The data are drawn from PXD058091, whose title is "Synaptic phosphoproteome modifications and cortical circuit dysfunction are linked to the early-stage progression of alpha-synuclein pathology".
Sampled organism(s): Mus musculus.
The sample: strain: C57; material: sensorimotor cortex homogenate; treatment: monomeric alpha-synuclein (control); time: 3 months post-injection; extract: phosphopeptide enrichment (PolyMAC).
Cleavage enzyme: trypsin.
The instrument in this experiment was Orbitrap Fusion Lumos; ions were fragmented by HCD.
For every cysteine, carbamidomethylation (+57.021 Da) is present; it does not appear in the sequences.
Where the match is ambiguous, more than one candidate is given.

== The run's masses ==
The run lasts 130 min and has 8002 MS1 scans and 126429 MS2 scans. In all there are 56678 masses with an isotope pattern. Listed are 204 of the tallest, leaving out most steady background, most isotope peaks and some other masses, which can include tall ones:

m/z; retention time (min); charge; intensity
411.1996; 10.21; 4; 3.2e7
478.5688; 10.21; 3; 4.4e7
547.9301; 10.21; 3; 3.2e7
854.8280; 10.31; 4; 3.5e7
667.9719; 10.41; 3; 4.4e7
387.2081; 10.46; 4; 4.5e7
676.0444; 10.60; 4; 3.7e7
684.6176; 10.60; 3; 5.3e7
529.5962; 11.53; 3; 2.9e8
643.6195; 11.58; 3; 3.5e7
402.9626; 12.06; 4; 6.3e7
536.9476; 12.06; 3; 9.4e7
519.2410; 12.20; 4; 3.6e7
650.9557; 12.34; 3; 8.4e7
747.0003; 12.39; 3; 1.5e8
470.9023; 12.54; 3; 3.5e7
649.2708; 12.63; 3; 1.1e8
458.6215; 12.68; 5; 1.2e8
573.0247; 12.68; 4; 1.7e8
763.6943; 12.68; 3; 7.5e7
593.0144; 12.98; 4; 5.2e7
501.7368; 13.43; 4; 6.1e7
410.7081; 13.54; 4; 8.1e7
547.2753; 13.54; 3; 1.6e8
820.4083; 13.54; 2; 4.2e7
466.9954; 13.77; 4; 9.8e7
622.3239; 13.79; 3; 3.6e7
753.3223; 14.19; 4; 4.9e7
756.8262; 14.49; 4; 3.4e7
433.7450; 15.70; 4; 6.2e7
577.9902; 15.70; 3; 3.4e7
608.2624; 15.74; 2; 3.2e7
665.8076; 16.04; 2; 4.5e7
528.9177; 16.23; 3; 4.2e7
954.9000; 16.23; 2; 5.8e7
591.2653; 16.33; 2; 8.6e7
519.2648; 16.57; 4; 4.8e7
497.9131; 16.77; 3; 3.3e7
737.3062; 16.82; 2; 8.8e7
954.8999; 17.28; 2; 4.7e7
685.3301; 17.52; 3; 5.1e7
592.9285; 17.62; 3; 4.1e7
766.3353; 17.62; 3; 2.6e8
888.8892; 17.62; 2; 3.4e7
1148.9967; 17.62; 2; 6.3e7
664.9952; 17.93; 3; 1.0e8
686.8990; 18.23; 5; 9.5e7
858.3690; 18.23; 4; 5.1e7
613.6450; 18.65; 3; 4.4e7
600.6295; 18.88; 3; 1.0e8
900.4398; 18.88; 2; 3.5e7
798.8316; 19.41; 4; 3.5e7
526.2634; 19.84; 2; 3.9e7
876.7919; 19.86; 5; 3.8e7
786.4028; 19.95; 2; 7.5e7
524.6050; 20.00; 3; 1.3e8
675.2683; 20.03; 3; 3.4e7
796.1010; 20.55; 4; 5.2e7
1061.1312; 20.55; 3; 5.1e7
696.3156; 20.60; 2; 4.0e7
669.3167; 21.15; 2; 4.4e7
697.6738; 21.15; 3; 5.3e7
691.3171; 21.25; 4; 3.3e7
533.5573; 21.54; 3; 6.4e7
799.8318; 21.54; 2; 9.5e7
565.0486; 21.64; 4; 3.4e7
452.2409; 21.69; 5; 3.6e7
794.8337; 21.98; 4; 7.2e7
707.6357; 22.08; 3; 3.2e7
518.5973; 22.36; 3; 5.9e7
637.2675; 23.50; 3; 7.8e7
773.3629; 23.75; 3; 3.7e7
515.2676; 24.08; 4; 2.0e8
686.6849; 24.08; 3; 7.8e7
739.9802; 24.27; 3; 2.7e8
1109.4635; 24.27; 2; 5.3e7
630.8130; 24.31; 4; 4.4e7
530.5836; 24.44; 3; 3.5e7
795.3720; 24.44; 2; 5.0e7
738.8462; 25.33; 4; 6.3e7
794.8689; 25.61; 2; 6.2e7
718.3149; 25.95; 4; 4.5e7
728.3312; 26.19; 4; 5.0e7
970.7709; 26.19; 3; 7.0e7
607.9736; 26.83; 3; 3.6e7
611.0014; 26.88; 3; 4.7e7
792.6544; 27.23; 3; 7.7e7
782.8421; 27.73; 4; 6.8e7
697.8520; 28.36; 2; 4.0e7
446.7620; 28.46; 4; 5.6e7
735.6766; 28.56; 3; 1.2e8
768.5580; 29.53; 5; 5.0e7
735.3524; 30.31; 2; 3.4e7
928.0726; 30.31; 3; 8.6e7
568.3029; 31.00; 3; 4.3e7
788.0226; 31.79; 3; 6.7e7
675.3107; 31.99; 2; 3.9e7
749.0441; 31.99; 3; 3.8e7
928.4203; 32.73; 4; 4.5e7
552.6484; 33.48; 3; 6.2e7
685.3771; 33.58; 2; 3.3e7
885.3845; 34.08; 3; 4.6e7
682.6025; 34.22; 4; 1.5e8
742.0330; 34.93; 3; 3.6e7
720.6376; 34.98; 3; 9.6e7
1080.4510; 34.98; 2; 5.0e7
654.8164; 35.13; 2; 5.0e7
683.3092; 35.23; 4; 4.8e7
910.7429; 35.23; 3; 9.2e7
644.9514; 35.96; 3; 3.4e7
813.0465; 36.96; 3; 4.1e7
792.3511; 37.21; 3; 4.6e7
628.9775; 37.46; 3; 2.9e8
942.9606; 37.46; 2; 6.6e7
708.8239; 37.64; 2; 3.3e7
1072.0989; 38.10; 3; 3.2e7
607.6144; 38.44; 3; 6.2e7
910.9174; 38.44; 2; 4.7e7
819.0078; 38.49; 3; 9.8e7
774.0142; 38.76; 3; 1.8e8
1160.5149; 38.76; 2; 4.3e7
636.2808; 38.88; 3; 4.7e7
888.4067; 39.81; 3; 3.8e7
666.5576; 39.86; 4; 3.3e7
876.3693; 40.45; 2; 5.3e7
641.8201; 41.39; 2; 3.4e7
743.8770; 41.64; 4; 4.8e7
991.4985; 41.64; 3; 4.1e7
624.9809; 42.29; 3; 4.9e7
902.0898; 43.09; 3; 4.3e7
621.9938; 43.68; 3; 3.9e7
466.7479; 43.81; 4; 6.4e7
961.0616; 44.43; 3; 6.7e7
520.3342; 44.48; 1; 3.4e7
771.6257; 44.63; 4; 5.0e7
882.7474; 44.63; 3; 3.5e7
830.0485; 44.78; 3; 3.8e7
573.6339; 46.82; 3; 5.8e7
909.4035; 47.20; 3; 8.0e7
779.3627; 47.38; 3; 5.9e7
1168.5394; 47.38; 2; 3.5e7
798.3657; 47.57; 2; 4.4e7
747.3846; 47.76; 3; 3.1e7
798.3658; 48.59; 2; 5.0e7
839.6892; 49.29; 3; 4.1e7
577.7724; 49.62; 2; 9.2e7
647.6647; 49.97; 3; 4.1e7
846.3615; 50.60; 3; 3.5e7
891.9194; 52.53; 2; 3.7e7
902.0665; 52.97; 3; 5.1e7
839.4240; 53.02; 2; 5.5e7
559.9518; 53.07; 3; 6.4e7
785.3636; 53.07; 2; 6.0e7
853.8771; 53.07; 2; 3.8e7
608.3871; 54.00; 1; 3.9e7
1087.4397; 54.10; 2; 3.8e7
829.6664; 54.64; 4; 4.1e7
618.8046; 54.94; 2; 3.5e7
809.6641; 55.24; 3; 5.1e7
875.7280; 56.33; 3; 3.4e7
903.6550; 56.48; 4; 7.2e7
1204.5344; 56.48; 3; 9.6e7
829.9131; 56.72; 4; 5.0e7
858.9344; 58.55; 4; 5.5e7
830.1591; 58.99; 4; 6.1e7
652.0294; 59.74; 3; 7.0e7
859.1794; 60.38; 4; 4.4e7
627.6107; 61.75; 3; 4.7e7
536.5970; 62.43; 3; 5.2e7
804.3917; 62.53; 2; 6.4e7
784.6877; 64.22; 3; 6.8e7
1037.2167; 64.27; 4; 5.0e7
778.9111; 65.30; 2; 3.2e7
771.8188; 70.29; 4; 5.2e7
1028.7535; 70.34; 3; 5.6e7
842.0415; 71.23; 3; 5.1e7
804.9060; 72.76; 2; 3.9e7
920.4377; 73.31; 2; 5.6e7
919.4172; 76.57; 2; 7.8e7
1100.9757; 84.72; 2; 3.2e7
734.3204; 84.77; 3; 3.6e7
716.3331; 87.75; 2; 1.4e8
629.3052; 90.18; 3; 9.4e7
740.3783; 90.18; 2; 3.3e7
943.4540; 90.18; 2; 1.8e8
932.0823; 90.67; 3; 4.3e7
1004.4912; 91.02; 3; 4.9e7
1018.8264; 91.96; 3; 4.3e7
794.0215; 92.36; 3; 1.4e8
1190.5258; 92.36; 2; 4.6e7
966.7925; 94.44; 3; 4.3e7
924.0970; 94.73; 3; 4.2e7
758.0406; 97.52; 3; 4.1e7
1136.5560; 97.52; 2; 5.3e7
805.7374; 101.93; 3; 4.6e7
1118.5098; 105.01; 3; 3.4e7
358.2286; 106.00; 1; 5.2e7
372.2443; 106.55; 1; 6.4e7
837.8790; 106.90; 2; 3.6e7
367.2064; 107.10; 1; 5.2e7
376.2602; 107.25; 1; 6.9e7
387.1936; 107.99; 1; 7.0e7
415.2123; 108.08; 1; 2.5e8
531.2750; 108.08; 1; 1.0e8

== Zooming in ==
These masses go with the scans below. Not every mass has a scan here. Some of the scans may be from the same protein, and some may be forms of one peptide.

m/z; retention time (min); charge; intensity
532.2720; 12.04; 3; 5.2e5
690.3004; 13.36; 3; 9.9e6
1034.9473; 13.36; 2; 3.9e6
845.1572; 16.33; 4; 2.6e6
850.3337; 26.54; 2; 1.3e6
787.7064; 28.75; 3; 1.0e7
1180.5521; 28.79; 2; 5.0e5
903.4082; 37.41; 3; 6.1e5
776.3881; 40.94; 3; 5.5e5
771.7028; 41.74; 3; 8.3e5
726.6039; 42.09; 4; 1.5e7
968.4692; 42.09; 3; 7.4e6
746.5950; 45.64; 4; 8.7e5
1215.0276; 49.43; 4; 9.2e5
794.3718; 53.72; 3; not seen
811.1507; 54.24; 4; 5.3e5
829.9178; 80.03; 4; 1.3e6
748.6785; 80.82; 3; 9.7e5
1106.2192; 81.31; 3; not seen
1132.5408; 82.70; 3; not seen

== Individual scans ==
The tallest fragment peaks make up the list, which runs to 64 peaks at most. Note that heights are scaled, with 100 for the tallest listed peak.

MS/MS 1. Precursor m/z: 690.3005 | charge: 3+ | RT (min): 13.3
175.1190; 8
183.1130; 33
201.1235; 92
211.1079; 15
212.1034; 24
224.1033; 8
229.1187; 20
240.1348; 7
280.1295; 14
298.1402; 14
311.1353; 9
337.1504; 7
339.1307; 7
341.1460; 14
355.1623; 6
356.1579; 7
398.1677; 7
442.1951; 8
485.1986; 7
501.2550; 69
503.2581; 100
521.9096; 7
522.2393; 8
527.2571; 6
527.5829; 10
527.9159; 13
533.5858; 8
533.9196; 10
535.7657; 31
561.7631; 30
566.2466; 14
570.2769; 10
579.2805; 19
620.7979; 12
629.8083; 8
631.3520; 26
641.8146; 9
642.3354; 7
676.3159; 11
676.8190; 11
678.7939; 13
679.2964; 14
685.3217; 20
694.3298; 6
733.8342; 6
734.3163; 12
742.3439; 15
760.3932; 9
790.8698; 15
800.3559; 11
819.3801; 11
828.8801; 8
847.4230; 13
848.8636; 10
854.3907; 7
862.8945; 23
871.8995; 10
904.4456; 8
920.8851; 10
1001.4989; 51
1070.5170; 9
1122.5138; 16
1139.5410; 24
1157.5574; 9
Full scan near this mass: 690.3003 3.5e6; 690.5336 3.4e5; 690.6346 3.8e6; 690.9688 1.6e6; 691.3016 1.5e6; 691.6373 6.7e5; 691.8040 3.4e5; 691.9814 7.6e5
Shortlist:
  EVSGPNETSS[+79.9663]PGSEKPSGSR | 0.98
Protein: SRC kinase signaling inhibitor 1 (Srcin1, Q9QWI6)
Fragment ions:
  175.1190 y1
  201.1235 a2
  211.1079 b2-H2O
  212.1034 int PN
  229.1187 b2
  298.1402 b3-H2O
  341.1460 int PNE
  355.1623 b4-H2O
  356.1579 int SGPN
  398.1677 int GPNE
  442.1951 int PNET
  501.2550 y10^2
  503.2581 y5
  535.7657 y11-H3PO4^2
  579.2805 y12-H3PO4^2
  629.8083 y13-H3PO4^2
  631.3520 y6
  678.7939 y13^2
  679.2964 y13^2 13C
  694.3298 y14-H3PO4^2
  734.3163 y14-H2O^2
  760.3932 y7
  847.4230 y8
  848.8636 y16^2
  871.8995 y18-H3PO4^2
  904.4456 y9
  920.8851 y18^2
  1001.4989 y10
  1070.5170 y11-H3PO4
  1157.5574 y12-H3PO4

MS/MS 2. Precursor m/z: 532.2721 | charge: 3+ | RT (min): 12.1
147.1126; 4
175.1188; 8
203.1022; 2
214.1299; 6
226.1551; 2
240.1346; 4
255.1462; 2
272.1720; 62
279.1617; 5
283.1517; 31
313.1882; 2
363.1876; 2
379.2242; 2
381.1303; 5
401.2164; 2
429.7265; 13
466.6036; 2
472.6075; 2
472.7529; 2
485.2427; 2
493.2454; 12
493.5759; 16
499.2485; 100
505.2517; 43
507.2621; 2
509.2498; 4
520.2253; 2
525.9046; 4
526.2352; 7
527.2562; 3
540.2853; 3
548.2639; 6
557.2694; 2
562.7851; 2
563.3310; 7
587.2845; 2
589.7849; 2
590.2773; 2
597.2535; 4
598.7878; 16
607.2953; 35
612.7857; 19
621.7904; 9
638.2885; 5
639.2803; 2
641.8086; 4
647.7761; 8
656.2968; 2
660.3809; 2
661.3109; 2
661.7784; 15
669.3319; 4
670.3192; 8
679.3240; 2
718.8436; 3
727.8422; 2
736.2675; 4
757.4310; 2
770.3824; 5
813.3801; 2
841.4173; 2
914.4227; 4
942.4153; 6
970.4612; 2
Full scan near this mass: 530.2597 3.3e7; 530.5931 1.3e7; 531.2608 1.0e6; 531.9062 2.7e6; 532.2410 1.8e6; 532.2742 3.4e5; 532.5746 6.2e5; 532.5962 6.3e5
Shortlist:
  TEKPSKS[+79.9663]PPPPPPR | 0.65
  TEKPS[+79.9663]KSPPPPPPR | 0.15
  T[+79.9663]EKPSKSPPPPPPR | 0.10
Too few site-determining ions to place the modification firmly.
Protein: SRC kinase signaling inhibitor 1 (Srcin1, Q9QWI6)
Fragment ions for the first candidate:
  175.1188 y1
  203.1022 a2
  255.1462 y2-NH3
  272.1720 y2
  379.2242 y7^2
  563.3310 y5
  660.3809 y6
  757.4310 y7

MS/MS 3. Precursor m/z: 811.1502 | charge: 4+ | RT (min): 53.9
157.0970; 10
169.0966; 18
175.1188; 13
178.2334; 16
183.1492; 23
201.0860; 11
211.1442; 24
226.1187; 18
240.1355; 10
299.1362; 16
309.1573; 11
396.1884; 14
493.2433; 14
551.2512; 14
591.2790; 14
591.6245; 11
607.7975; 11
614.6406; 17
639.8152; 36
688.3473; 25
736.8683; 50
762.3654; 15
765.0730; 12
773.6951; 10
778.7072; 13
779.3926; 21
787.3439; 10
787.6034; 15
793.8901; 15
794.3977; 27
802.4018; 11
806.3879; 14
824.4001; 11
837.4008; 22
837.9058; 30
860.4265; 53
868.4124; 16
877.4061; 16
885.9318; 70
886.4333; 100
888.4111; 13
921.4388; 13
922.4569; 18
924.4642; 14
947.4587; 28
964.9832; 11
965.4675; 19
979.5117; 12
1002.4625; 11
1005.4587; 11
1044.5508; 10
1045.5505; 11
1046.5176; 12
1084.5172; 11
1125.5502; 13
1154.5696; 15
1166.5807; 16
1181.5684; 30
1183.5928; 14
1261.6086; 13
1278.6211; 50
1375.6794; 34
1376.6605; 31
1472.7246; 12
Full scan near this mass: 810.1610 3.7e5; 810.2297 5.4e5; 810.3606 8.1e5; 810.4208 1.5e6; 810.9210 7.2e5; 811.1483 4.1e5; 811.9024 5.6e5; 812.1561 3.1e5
Shortlist:
  LPPSS[+79.9663]PQKLADVSAPSGGPPPPHSPYSGPPSR | 0.80
  LPPS[+79.9663]SPQKLADVSAPSGGPPPPHSPYSGPPSR | 0.20
Too few site-determining ions to place the modification firmly.
Protein: SRC kinase signaling inhibitor 1 (Srcin1, Q9QWI6)
Fragment ions for the first candidate:
  169.0966 int AP
  175.1188 y1
  183.1492 a2
  211.1442 b2
  226.1187 int PQ
  299.1362 int PSGG
  309.1573 int GGPP
  396.1884 int PSGGP
  493.2433 int PSGGPP
  607.7975 b11^2
  614.6406 y19^3
  639.8152 y12^2
  688.3473 y13^2
  736.8683 y14^2
  787.3439 b7
  793.8901 y16^2
  794.3977 y16^2 13C
  837.4008 y17^2
  837.9058 y17^2 13C
  860.4265 y8
  885.9318 y18^2
  886.4333 y18^2 13C
  947.4587 y9
  1084.5172 y10
  1181.5684 y11
  1261.6086 y12-NH3
  1278.6211 y12
  1375.6794 y13
  1472.7246 y14

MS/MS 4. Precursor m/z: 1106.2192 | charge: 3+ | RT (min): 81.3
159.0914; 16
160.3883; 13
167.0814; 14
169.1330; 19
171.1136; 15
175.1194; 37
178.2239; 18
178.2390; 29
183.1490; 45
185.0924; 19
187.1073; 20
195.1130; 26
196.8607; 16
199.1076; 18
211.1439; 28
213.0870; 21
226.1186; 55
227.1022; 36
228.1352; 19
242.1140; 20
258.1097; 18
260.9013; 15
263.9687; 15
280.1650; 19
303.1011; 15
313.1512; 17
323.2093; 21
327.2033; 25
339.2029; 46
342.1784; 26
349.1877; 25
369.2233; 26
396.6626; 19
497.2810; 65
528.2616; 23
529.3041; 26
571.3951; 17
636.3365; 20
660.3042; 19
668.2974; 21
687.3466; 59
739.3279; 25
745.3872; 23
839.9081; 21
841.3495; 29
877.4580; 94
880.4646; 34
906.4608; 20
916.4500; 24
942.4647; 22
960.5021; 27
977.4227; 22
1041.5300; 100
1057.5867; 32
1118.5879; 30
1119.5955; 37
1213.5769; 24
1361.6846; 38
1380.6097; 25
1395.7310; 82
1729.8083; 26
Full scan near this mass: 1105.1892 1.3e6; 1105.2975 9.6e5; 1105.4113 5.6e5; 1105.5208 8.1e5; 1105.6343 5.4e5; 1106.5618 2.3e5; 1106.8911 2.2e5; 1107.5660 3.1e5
Shortlist:
  LNNLS[+79.9663]PASHLASSSPPPGLPSGLPSGLPSGSPSR selected as M+1 | 0.50
  LNNLSPASHLASSS[+79.9663]PPPGLPSGLPSGLPSGSPSR selected as M+1 | 0.15
  LNNLSPASHLAS[+79.9663]SSPPPGLPSGLPSGLPSGSPSR selected as M+1 | 0.10
  LNNLSPASHLASS[+79.9663]SPPPGLPSGLPSGLPSGSPSR selected as M+1 | 0.05
Too few site-determining ions to place the modification firmly.
Protein: SRC kinase signaling inhibitor 1 (Srcin1, Q9QWI6)
Fragment ions for the first candidate:
  175.1194 y1
  228.1352 b2
  242.1140 int PSG
  342.1784 b3
  349.1877 int PPPG
  687.3466 y7
  880.4646 y19^2
  960.5021 b20-H3PO4^2
  1041.5300 y11
  1361.6846 b14-H3PO4
  1395.7310 y15

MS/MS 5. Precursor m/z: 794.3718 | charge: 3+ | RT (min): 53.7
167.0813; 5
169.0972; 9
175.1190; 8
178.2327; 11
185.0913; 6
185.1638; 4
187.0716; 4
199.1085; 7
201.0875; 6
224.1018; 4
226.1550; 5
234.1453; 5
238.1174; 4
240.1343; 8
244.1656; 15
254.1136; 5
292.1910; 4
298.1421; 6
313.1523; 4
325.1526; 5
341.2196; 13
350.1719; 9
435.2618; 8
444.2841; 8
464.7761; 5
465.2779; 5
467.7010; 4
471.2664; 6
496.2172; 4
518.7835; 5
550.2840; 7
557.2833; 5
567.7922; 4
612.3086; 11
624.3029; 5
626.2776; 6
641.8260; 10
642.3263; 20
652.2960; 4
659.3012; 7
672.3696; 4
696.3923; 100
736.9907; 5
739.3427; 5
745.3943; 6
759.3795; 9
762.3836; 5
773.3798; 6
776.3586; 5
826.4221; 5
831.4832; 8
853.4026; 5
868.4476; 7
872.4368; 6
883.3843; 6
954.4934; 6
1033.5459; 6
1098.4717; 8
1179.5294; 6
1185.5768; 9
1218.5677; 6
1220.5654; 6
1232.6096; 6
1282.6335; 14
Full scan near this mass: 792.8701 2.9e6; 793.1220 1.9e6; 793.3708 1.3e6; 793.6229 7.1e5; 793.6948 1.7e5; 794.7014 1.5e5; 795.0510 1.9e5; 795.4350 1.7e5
Shortlist:
  ARSTGSAS[+79.9663]TAGAPPSELFPGPGER selected as M+1 | 0.20
  ARSTGS[+79.9663]ASTAGAPPSELFPGPGER selected as M+1 | 0.20
  ARS[+79.9663]TGSASTAGAPPSELFPGPGER selected as M+1 | 0.15
  ARSTGSAST[+79.9663]AGAPPSELFPGPGER selected as M+1 | 0.10
Too few site-determining ions to place the modification firmly.
Protein: SRC kinase signaling inhibitor 1 (Srcin1, Q9QWI6), if the peptide is right
Fragment ions for the first candidate:
  175.1190 y1
  298.1421 y6-NH3^2
  612.3086 y6
  641.8260 y12^2
  642.3263 y12^2 13C
  759.3795 y7
  762.3836 b17-H3PO4^2
  1098.4717 b12
  1185.5768 y11
  1282.6335 y12

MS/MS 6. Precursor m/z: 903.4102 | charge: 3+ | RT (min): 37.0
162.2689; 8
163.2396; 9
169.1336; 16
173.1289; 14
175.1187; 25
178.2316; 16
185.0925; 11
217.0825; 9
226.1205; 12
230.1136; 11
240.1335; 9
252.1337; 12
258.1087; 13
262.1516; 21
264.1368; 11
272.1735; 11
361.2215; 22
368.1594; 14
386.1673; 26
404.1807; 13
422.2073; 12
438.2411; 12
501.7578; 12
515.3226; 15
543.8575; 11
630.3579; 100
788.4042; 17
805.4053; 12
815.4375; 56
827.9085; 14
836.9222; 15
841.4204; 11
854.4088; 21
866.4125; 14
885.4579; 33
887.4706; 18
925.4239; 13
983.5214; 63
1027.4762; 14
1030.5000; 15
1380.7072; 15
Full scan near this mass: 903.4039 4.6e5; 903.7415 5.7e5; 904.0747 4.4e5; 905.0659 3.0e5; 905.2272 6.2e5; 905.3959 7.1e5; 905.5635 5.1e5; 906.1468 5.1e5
Shortlist:
  SSGATPVSGPPPPSAS[+79.9663]ST[+79.9663]PAGQPTAVSR | 0.15
  SSGATPVSGPPPPS[+79.9663]ASST[+79.9663]PAGQPTAVSR | 0.10
  SSGATPVSGPPPPSASS[+79.9663]T[+79.9663]PAGQPTAVSR | 0.10
  SSGATPVSGPPPPSAS[+79.9663]S[+79.9663]TPAGQPTAVSR | 0.10
Too few site-determining ions to place the modification firmly.
Protein: SRC kinase signaling inhibitor 1 (Srcin1, Q9QWI6), if the peptide is right
Fragment ions for the first candidate:
  175.1187 y1
  185.0925 int PS
  226.1205 int QP
  230.1136 int GAT
  252.1337 int GPP
  262.1516 y2
  361.2215 y3
  386.1673 b5-H2O
  404.1807 b5
  630.3579 y6
  815.4375 y8
  841.4204 b10
  983.5214 y10

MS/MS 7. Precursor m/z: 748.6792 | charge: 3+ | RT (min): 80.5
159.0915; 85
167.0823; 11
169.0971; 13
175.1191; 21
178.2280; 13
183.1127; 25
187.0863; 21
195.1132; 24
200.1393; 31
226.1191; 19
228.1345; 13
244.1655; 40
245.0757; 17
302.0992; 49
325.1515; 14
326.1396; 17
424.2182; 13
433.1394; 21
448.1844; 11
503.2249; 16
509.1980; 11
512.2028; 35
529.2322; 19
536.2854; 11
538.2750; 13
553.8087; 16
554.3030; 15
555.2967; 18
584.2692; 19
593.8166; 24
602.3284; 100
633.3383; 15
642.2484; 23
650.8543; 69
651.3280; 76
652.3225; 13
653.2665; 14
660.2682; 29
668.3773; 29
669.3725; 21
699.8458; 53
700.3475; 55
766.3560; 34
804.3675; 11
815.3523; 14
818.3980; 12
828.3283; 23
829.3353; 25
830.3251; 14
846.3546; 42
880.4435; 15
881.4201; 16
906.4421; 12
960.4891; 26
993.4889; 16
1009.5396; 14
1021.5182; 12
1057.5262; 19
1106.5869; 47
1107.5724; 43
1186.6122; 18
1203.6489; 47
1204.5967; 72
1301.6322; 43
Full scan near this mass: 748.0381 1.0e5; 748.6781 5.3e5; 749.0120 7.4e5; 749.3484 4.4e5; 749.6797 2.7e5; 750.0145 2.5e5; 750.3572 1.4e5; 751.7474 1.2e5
Shortlist:
  QVDEGMWPPPNNLLNQS[+79.9663]PK | 0.99
Protein: SRC kinase signaling inhibitor 1 (Srcin1, Q9QWI6)
Fragment ions:
  159.0915 imm. W
  195.1132 int PP
  200.1393 a2
  228.1345 b2
  244.1655 y2
  302.0992 int DEG
  325.1515 b3-H2O
  326.1396 b3-NH3
  433.1394 int DEGM
  512.2028 b5-NH3
  529.2322 b5
  536.2854 int PPNNL
  553.8087 y10-H3PO4^2
  555.2967 y5-H3PO4
  602.3284 y11-H3PO4^2
  633.3383 int PPPNNL
  642.2484 b6-H2O
  650.8543 y12-H3PO4^2
  651.3280 y11^2
  653.2665 y5
  660.2682 b6
  668.3773 y6-H3PO4
  699.8458 y12^2
  700.3475 y12^2 13C
  766.3560 y6
  828.3283 b7-H2O
  829.3353 b7-NH3
  846.3546 b7
  993.4889 y8
  1009.5396 y9-H3PO4
  1106.5869 y10-H3PO4
  1203.6489 y11-H3PO4
  1204.5967 y10
  1301.6322 y11

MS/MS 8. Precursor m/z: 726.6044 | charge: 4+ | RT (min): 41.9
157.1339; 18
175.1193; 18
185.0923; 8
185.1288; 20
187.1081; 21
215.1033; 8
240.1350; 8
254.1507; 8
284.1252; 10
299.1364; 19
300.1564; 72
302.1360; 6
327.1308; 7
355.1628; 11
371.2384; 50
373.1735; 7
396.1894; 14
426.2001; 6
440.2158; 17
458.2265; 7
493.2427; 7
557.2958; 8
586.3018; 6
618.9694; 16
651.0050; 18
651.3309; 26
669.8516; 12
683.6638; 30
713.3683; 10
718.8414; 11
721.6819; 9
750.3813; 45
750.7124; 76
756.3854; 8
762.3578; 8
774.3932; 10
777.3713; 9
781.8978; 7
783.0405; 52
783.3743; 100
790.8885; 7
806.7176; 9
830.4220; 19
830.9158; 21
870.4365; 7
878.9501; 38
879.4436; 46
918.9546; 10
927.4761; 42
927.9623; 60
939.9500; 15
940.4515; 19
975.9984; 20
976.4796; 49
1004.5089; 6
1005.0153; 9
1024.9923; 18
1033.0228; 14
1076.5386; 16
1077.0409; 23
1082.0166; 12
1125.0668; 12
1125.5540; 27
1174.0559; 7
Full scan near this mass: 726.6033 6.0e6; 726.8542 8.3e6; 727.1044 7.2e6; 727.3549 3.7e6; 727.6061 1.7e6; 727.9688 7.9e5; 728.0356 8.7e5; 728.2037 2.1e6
Shortlist:
  LADVSAPSGGPPPPHSPYSGPPSRGS[+79.9663]PVR | 0.45
  LADVSAPSGGPPPPHSPYS[+79.9663]GPPSRGSPVR | 0.40
  LADVSAPSGGPPPPHSPYSGPPS[+79.9663]RGSPVR | 0.10
Too few site-determining ions to place the modification firmly.
Protein: SRC kinase signaling inhibitor 1 (Srcin1, Q9QWI6)
Fragment ions for the first candidate:
  157.1339 a2
  175.1193 y1
  185.0923 int PS
  185.1288 b2
  187.1081 int VS
  215.1033 int DV
  284.1252 int DVS-H2O
  299.1364 int PSGG
  300.1564 b3
  302.1360 int DVS
  371.2384 y3
  373.1735 int ADVS
  396.1894 int PSGGP
  493.2427 int PSGGPP
  557.2958 b6
  618.9694 y17^3
  669.8516 y13-H3PO4^2
  683.6638 y19^3
  713.3683 y14-H3PO4^2
  718.8414 y13^2
  721.6819 y21^3
  762.3578 y14^2
  781.8978 y15-H3PO4^2
  783.0405 y23^3
  783.3743 y23^3 13C
  806.7176 y24^3
  830.4220 y16-H3PO4^2
  878.9501 y17-H3PO4^2
  927.4761 y18-H3PO4^2
  975.9984 y19-H3PO4^2
  1004.5089 y20-H3PO4^2
  1005.0153 y20-H3PO4^2 13C
  1024.9923 y19^2
  1033.0228 y21-H3PO4^2
  1076.5386 y22-H3PO4^2
  1077.0409 y22-H3PO4^2 13C
  1082.0166 y21^2
  1125.0668 y23-H3PO4^2
  1174.0559 y23^2

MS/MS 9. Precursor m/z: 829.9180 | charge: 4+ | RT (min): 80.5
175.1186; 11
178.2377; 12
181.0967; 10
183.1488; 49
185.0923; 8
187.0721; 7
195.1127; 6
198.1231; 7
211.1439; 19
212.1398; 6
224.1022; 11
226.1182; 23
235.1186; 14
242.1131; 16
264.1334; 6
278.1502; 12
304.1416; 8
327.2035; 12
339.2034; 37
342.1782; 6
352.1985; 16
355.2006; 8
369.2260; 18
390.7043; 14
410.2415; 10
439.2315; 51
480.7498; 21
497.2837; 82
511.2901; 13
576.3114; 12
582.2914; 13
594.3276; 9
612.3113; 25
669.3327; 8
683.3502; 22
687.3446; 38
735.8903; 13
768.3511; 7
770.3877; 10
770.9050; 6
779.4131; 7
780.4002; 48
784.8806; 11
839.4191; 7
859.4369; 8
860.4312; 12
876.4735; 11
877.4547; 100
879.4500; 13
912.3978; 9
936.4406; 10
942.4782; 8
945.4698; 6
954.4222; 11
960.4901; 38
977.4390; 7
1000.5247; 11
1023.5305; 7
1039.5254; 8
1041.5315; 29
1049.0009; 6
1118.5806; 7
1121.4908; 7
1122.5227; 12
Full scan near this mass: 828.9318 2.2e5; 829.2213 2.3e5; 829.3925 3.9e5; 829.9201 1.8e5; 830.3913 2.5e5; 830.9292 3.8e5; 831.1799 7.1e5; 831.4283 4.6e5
Shortlist: unknown

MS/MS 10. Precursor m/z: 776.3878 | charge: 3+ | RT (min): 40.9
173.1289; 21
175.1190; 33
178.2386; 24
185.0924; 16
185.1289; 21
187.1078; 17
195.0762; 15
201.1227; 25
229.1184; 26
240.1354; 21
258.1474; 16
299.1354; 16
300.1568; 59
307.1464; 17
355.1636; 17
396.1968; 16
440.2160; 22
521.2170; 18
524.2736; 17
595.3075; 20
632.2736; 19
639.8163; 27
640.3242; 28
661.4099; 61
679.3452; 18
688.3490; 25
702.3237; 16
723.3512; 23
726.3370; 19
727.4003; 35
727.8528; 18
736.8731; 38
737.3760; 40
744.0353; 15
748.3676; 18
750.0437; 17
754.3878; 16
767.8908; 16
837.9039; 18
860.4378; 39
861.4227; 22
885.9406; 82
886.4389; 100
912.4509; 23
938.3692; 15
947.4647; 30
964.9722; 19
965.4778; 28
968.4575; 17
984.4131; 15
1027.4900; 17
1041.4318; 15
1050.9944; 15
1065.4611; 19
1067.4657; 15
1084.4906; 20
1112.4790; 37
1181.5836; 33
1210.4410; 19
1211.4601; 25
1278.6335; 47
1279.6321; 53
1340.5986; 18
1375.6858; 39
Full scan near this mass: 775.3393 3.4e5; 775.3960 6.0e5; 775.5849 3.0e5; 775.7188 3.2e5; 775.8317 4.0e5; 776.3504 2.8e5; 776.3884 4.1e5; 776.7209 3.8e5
Shortlist:
  LADVSAPSGGPPPPHSPYSGPPSR | 0.90
Protein: SRC kinase signaling inhibitor 1 (Srcin1, Q9QWI6)
Fragment ions:
  175.1190 y1
  185.1289 b2
  240.1354 int VSA-H2O
  258.1474 int VSA
  299.1354 int PSGG
  300.1568 b3
  639.8163 y12^2
  679.3452 y13-H2O^2
  688.3490 y13^2
  736.8731 y14^2
  737.3760 y14^2 13C
  860.4378 y8
  885.9406 y18^2
  886.4389 y18^2 13C
  912.4509 y19-H2O^2
  947.4647 y9
  964.9722 y20^2
  965.4778 y20^2 13C
  1181.5836 y11
  1278.6335 y12
  1279.6321 y12 13C
  1375.6858 y13

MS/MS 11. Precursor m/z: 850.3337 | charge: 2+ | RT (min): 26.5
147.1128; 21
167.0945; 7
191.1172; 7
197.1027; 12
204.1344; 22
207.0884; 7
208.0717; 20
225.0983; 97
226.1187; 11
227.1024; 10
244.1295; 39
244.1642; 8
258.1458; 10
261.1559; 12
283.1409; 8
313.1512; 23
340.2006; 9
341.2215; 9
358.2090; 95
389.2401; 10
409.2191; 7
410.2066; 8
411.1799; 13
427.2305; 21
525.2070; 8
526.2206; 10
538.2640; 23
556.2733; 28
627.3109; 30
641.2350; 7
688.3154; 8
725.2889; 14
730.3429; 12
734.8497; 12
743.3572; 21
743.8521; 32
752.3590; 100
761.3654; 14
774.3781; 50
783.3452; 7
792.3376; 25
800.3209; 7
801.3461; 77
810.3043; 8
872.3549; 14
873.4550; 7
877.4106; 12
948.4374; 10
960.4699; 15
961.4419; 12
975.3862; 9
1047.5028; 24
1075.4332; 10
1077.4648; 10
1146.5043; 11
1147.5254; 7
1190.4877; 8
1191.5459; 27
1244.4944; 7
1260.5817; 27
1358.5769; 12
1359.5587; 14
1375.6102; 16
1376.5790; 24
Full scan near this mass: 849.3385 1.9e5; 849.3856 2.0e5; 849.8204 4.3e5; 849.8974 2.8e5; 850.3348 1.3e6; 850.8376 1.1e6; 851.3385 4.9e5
Shortlist:
  KDS[+79.9663]GSSSVFAES[+79.9663]PGGK | 0.65
  KDSGS[+79.9663]SSVFAES[+79.9663]PGGK | 0.25
  KDSGSS[+79.9663]SVFAES[+79.9663]PGGK | 0.05
Too few site-determining ions to place the modification firmly.
Protein: SRC kinase signaling inhibitor 1 (Srcin1, Q9QWI6)
Fragment ions for the first candidate:
  147.1128 y1
  204.1344 y2
  226.1187 b2-H2O
  227.1024 b2-NH3
  244.1295 b2
  261.1559 y3
  313.1512 b3-H3PO4
  340.2006 y4-H2O
  358.2090 y4
  427.2305 y5-H3PO4
  525.2070 y5
  556.2733 y6-H3PO4
  627.3109 y7-H3PO4
  725.2889 y7
  730.3429 b8-H3PO4
  774.3781 y8-H3PO4
  801.3461 prec-H3PO4^2
  810.3043 b8-H2O
  872.3549 y8
  873.4550 y9-H3PO4
  877.4106 b9-H3PO4
  948.4374 b10-H3PO4
  975.3862 b9
  1047.5028 y11-H3PO4
  1244.4944 b12-H3PO4

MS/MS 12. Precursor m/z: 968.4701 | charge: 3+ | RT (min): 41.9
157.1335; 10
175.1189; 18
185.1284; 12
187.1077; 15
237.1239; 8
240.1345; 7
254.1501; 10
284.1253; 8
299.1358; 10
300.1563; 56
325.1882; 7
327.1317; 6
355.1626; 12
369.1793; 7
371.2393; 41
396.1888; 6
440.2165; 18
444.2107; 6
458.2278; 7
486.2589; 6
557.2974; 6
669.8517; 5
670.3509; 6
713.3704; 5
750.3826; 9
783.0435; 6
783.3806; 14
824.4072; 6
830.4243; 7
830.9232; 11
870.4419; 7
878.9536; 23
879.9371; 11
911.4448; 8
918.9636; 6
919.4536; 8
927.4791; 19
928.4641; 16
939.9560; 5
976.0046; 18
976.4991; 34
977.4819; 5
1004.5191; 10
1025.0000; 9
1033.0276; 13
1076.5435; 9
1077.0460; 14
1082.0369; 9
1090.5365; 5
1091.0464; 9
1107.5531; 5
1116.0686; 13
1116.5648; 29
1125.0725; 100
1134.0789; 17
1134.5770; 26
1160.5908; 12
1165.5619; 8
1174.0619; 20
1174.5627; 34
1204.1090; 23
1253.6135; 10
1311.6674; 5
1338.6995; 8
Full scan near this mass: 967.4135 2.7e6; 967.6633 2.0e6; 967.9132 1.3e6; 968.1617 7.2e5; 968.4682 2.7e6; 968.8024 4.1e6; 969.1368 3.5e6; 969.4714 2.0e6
Against scan 10, the neutral mass is about 576.25 Da heavier. Shared peaks include scan 10's b2, b3 and y1. Shifted by that mass, divided by the ion's charge: scan 10's y14^2 to 1025.0000 (y19^2 here), y18^2 to 1174.0619 (y23^2 here).
Shortlist:
  LADVSAPSGGPPPPHSPYSGPPSRGS[+79.9663]PVR | 0.75
  LADVSAPSGGPPPPHSPYSGPPS[+79.9663]RGSPVR | 0.10
  LADVSAPSGGPPPPHSPYS[+79.9663]GPPSRGSPVR | 0.10
Too few site-determining ions to place the modification firmly.
Protein: SRC kinase signaling inhibitor 1 (Srcin1, Q9QWI6)
Fragment ions for the first candidate:
  157.1335 a2
  175.1189 y1
  185.1284 b2
  187.1077 int VS
  299.1358 int PSGG
  300.1563 b3
  371.2393 y3
  396.1888 int PSGGP
  486.2589 b5
  557.2974 b6
  669.8517 y13-H3PO4^2
  670.3509 y13-H3PO4^2 13C
  713.3704 y14-H3PO4^2
  830.4243 y16-H3PO4^2
  830.9232 y16-H3PO4^2 13C
  878.9536 y17-H3PO4^2
  927.4791 y18-H3PO4^2
  976.0046 y19-H3PO4^2
  976.4991 y19-H3PO4^2 13C
  1004.5191 y20-H3PO4^2
  1025.0000 y19^2
  1033.0276 y21-H3PO4^2
  1076.5435 y22-H3PO4^2
  1077.0460 y22-H3PO4^2 13C
  1125.0725 y23-H3PO4^2
  1160.5908 y24-H3PO4^2
  1165.5619 y23-NH3^2
  1174.0619 y23^2
  1174.5627 b25-H2O^2
  1204.1090 y25-H3PO4^2
  1253.6135 y26-H3PO4^2
  1338.6995 y13-H3PO4

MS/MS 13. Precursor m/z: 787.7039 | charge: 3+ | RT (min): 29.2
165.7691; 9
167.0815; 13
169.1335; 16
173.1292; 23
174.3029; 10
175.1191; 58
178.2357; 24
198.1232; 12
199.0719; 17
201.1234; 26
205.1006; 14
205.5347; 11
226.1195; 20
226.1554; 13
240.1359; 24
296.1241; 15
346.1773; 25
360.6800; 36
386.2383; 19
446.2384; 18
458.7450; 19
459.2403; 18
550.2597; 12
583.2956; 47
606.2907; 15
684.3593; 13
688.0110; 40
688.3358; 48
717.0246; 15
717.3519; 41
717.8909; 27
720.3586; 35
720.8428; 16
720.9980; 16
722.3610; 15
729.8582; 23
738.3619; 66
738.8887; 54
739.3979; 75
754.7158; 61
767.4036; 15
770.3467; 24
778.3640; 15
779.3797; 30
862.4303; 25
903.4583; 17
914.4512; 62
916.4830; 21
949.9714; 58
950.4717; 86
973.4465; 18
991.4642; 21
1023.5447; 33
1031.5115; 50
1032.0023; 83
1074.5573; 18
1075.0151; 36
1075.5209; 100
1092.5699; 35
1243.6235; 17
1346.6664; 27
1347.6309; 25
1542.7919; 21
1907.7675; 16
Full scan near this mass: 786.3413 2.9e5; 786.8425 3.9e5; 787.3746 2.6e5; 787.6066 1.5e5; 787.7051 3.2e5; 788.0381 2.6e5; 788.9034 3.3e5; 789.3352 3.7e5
Shortlist:
  LSYAGGRPPSYAGS[+79.9663]PVHHAAER selected as M+1 | 0.70
  LSYAGGRPPS[+79.9663]YAGSPVHHAAER selected as M+1 | 0.20
Too few site-determining ions to place the modification firmly.
Protein: SRC kinase signaling inhibitor 1 (Srcin1, Q9QWI6)
Fragment ions for the first candidate:
  173.1292 a2
  175.1191 y1
  201.1234 b2
  346.1773 b3-H2O
  360.6800 y6^2
  446.2384 y4
  458.7450 y8^2
  583.2956 y5
  688.3358 b7-NH3
  720.3586 y6
  722.3610 b15-H3PO4^2
  754.7158 prec-H3PO4^3
  779.3797 y15-H3PO4^2
  914.4512 y18-H3PO4^2
  916.4830 y8
  949.9714 y19-H3PO4^2
  950.4717 y19-H3PO4^2 13C
  1031.5115 y20-H3PO4^2
  1075.0151 y21-H3PO4^2
  1075.5209 y21-H3PO4^2 13C
  1346.6664 b14-H3PO4
  1542.7919 b16-H3PO4

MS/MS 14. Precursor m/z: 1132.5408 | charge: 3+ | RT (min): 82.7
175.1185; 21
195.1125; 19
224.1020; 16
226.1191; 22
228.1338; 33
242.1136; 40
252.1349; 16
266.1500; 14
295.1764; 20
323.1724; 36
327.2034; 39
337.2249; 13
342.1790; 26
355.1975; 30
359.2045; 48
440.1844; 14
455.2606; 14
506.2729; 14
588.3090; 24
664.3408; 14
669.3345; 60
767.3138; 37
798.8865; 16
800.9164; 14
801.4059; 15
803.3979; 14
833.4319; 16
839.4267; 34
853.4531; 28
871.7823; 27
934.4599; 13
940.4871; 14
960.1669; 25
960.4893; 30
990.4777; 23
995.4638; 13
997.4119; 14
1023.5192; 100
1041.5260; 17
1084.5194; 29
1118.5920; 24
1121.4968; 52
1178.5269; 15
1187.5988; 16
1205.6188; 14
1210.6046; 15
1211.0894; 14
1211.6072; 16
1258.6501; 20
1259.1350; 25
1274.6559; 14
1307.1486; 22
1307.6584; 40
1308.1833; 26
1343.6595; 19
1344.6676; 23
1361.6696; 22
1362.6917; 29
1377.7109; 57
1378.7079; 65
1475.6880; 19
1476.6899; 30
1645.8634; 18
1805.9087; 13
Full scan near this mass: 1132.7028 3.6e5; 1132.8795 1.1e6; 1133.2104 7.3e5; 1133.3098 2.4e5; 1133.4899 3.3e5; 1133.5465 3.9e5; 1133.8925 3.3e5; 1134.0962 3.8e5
Shortlist:
  LNNLSPASHLASSS[+79.9663]PPPGLPSGLPSGLPSGS[+79.9663]PSR | 0.50
  LNNLSPASHLASS[+79.9663]SPPPGLPSGLPSGLPSGS[+79.9663]PSR | 0.15
  LNNLSPASHLASSS[+79.9663]PPPGLPSGLPSGLPS[+79.9663]GSPSR | 0.10
  LNNLSPASHLAS[+79.9663]SSPPPGLPSGLPSGLPSGS[+79.9663]PSR | 0.05
Too few site-determining ions to place the modification firmly.
Protein: SRC kinase signaling inhibitor 1 (Srcin1, Q9QWI6)
Fragment ions for the first candidate:
  175.1185 y1
  224.1020 int PSG-H2O
  228.1338 b2
  242.1136 int PSG
  252.1349 int PPG
  342.1790 b3
  355.1975 int GLPS
  359.2045 y3
  455.2606 b4
  506.2729 int PASHL
  669.3345 y7-H3PO4
  767.3138 y7
  1023.5192 y11-H3PO4
  1118.5920 b11
  1121.4968 y11
  1205.6188 b12
  1274.6559 b13-H2O
  1361.6696 b14-H3PO4
  1377.7109 y15-H3PO4
  1378.7079 y15-H3PO4 13C
  1475.6880 y15
  1476.6899 y15 13C

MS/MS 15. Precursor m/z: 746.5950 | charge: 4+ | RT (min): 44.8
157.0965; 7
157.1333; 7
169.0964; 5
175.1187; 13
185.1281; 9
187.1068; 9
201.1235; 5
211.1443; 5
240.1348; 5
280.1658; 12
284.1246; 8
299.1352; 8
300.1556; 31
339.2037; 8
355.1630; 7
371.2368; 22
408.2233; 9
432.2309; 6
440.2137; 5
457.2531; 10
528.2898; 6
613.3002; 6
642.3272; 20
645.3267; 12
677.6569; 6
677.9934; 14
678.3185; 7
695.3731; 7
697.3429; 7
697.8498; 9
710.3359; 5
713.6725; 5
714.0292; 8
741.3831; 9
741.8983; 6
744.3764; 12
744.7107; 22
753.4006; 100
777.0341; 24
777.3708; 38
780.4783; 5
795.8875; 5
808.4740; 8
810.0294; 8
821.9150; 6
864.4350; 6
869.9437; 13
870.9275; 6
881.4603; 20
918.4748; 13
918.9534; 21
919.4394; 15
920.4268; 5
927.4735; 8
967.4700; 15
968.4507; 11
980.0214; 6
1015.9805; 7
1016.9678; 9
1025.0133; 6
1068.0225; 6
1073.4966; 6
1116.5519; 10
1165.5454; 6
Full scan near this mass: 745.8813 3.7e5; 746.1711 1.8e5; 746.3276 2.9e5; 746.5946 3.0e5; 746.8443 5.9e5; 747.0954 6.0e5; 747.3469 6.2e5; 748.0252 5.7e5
Shortlist:
  LADVSAPSGGPPPPHS[+79.9663]PYSGPPSRGS[+79.9663]PVR | 0.25
  LADVSAPSGGPPPPHS[+79.9663]PYS[+79.9663]GPPSRGSPVR | 0.10
  LADVS[+79.9663]APSGGPPPPHS[+79.9663]PYSGPPSRGSPVR | 0.10
  LADVSAPSGGPPPPHS[+79.9663]PY[+79.9663]SGPPSRGSPVR | 0.10
Too few site-determining ions to place the modification firmly.
Protein: SRC kinase signaling inhibitor 1 (Srcin1, Q9QWI6), if the peptide is right
Fragment ions for the first candidate:
  157.1333 a2
  175.1187 y1
  185.1281 b2
  300.1556 b3
  371.2368 y3
  710.3359 y13-NH3^2
  741.3831 b8
  967.4700 y18-H3PO4^2
  1015.9805 y19-H3PO4^2
  1068.0225 b23-H3PO4^2
  1073.4966 b22^2

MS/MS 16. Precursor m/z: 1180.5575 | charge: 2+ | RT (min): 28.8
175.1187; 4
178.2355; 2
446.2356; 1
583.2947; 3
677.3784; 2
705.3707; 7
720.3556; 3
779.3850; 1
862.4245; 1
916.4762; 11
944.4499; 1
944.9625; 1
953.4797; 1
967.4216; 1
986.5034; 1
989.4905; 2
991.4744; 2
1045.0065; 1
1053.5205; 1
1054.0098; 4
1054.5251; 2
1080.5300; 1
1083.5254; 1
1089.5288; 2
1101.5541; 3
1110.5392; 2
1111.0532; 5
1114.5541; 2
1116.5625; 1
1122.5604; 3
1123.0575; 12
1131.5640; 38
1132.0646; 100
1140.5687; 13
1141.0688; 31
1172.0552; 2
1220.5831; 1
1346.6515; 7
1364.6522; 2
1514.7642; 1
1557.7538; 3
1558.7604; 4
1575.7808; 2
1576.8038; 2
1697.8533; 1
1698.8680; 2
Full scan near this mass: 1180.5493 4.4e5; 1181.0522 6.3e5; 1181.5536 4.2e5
Shortlist:
  LSYAGGRPPSYAGS[+79.9663]PVHHAAER | 0.85
Protein: SRC kinase signaling inhibitor 1 (Srcin1, Q9QWI6)
Fragment ions:
  175.1187 y1
  446.2356 y4
  583.2947 y5
  705.3707 b7
  720.3556 y6
  779.3850 y15-H3PO4^2
  916.4762 y8
  986.5034 b10
  1131.5640 prec-H3PO4^2
  1346.6515 b14-H3PO4
  1557.7538 y15-H3PO4
  1558.7604 y15-H3PO4 13C

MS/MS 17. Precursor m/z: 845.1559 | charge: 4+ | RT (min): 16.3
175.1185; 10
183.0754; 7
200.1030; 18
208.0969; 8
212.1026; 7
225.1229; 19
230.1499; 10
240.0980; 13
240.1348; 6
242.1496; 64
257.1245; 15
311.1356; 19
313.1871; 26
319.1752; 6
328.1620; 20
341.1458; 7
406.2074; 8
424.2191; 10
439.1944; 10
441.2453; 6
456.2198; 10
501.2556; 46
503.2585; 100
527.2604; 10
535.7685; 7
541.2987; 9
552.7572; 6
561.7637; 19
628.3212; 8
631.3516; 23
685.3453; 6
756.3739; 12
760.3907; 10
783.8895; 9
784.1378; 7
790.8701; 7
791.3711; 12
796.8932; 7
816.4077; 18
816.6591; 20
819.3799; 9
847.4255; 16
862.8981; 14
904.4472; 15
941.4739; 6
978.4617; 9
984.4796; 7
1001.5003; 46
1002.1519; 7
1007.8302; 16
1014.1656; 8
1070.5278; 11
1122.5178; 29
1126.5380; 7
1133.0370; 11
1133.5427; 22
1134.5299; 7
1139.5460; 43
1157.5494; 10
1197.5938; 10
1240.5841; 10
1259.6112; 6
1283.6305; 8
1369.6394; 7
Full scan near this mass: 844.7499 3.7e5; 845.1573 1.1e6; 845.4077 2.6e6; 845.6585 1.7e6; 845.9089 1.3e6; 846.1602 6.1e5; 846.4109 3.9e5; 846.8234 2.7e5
Against scan 1, the neutral mass is about 1308.71 Da heavier. Recurring here: scan 1's y1, y5, y6, y7, y8, y9, y10 and y10^2.
Shortlist:
  IQAQQQATKPSKEVSGPNETSS[+79.9663]PGSEKPSGSR | 0.85
Protein: SRC kinase signaling inhibitor 1 (Srcin1, Q9QWI6)
Fragment ions:
  175.1185 y1
  200.1030 int QA
  212.1026 int PN
  225.1229 b2-NH3
  230.1499 int TK
  242.1496 b2
  257.1245 int QQ
  313.1871 b3
  319.1752 y3
  328.1620 int QAQ
  341.1458 int PNE
  406.2074 y4
  424.2191 y8^2
  441.2453 b4
  456.2198 int QAQQ
  501.2556 y10^2
  503.2585 y5
  535.7685 y11-H3PO4^2
  541.2987 int PSKEV
  631.3516 y6
  760.3907 y7
  847.4255 y8
  904.4472 y9
  984.4796 y10-NH3
  1001.5003 y10
  1070.5278 y11-H3PO4
  1126.5380 prec^3
  1157.5494 y12-H3PO4

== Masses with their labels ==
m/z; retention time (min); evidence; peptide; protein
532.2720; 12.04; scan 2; TEKPSKS[+79.9663]PPPPPPR (site uncertain); Srcin1
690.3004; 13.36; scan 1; EVSGPNETSS[+79.9663]PGSEKPSGSR; Srcin1
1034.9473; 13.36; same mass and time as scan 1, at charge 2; EVSGPNETSS[+79.9663]PGSEKPSGSR; Srcin1
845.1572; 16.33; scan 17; IQAQQQATKPSKEVSGPNETSS[+79.9663]PGSEKPSGSR; Srcin1
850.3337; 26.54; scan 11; KDS[+79.9663]GSSSVFAES[+79.9663]PGGK (site uncertain); Srcin1
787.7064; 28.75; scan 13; LSYAGGRPPSYAGS[+79.9663]PVHHAAER selected as M+1 (site uncertain); Srcin1
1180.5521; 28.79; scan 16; LSYAGGRPPSYAGS[+79.9663]PVHHAAER; Srcin1
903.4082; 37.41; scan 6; SSGATPVSGPPPPSAS[+79.9663]ST[+79.9663]PAGQPTAVSR (only a guess); Srcin1, if the peptide is right
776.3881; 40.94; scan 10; LADVSAPSGGPPPPHSPYSGPPSR; Srcin1
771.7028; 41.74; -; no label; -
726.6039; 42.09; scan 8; LADVSAPSGGPPPPHSPYSGPPSRGS[+79.9663]PVR (site uncertain); Srcin1
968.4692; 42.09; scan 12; LADVSAPSGGPPPPHSPYSGPPSRGS[+79.9663]PVR (site uncertain); Srcin1
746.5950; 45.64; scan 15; LADVSAPSGGPPPPHS[+79.9663]PYSGPPSRGS[+79.9663]PVR (only a guess); Srcin1, if the peptide is right
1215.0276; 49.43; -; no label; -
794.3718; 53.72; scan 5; ARSTGSAS[+79.9663]TAGAPPSELFPGPGER selected as M+1 (only a guess); Srcin1, if the peptide is right
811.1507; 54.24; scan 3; LPPSS[+79.9663]PQKLADVSAPSGGPPPPHSPYSGPPSR (site uncertain); Srcin1
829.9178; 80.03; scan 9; no label; -
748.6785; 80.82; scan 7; QVDEGMWPPPNNLLNQS[+79.9663]PK; Srcin1
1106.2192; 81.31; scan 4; LNNLS[+79.9663]PASHLASSSPPPGLPSGLPSGLPSGSPSR selected as M+1 (site uncertain); Srcin1
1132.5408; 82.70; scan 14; LNNLSPASHLASSS[+79.9663]PPPGLPSGLPSGLPSGS[+79.9663]PSR (site uncertain); Srcin1

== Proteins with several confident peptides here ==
- Scans 1, 2, 3, 4, 7, 8, 10, 11, 12, 13, 14, 16 and 17: 10 peptides of SRC kinase signaling inhibitor 1 (Srcin1, Q9QWI6). These scans cover residues 362-395, 398-419, 536-572, 577-592, 895-913, 1064-1077 and 1201-1232 of its 1250 residues. Scans 5, 6 and 15 may belong here too.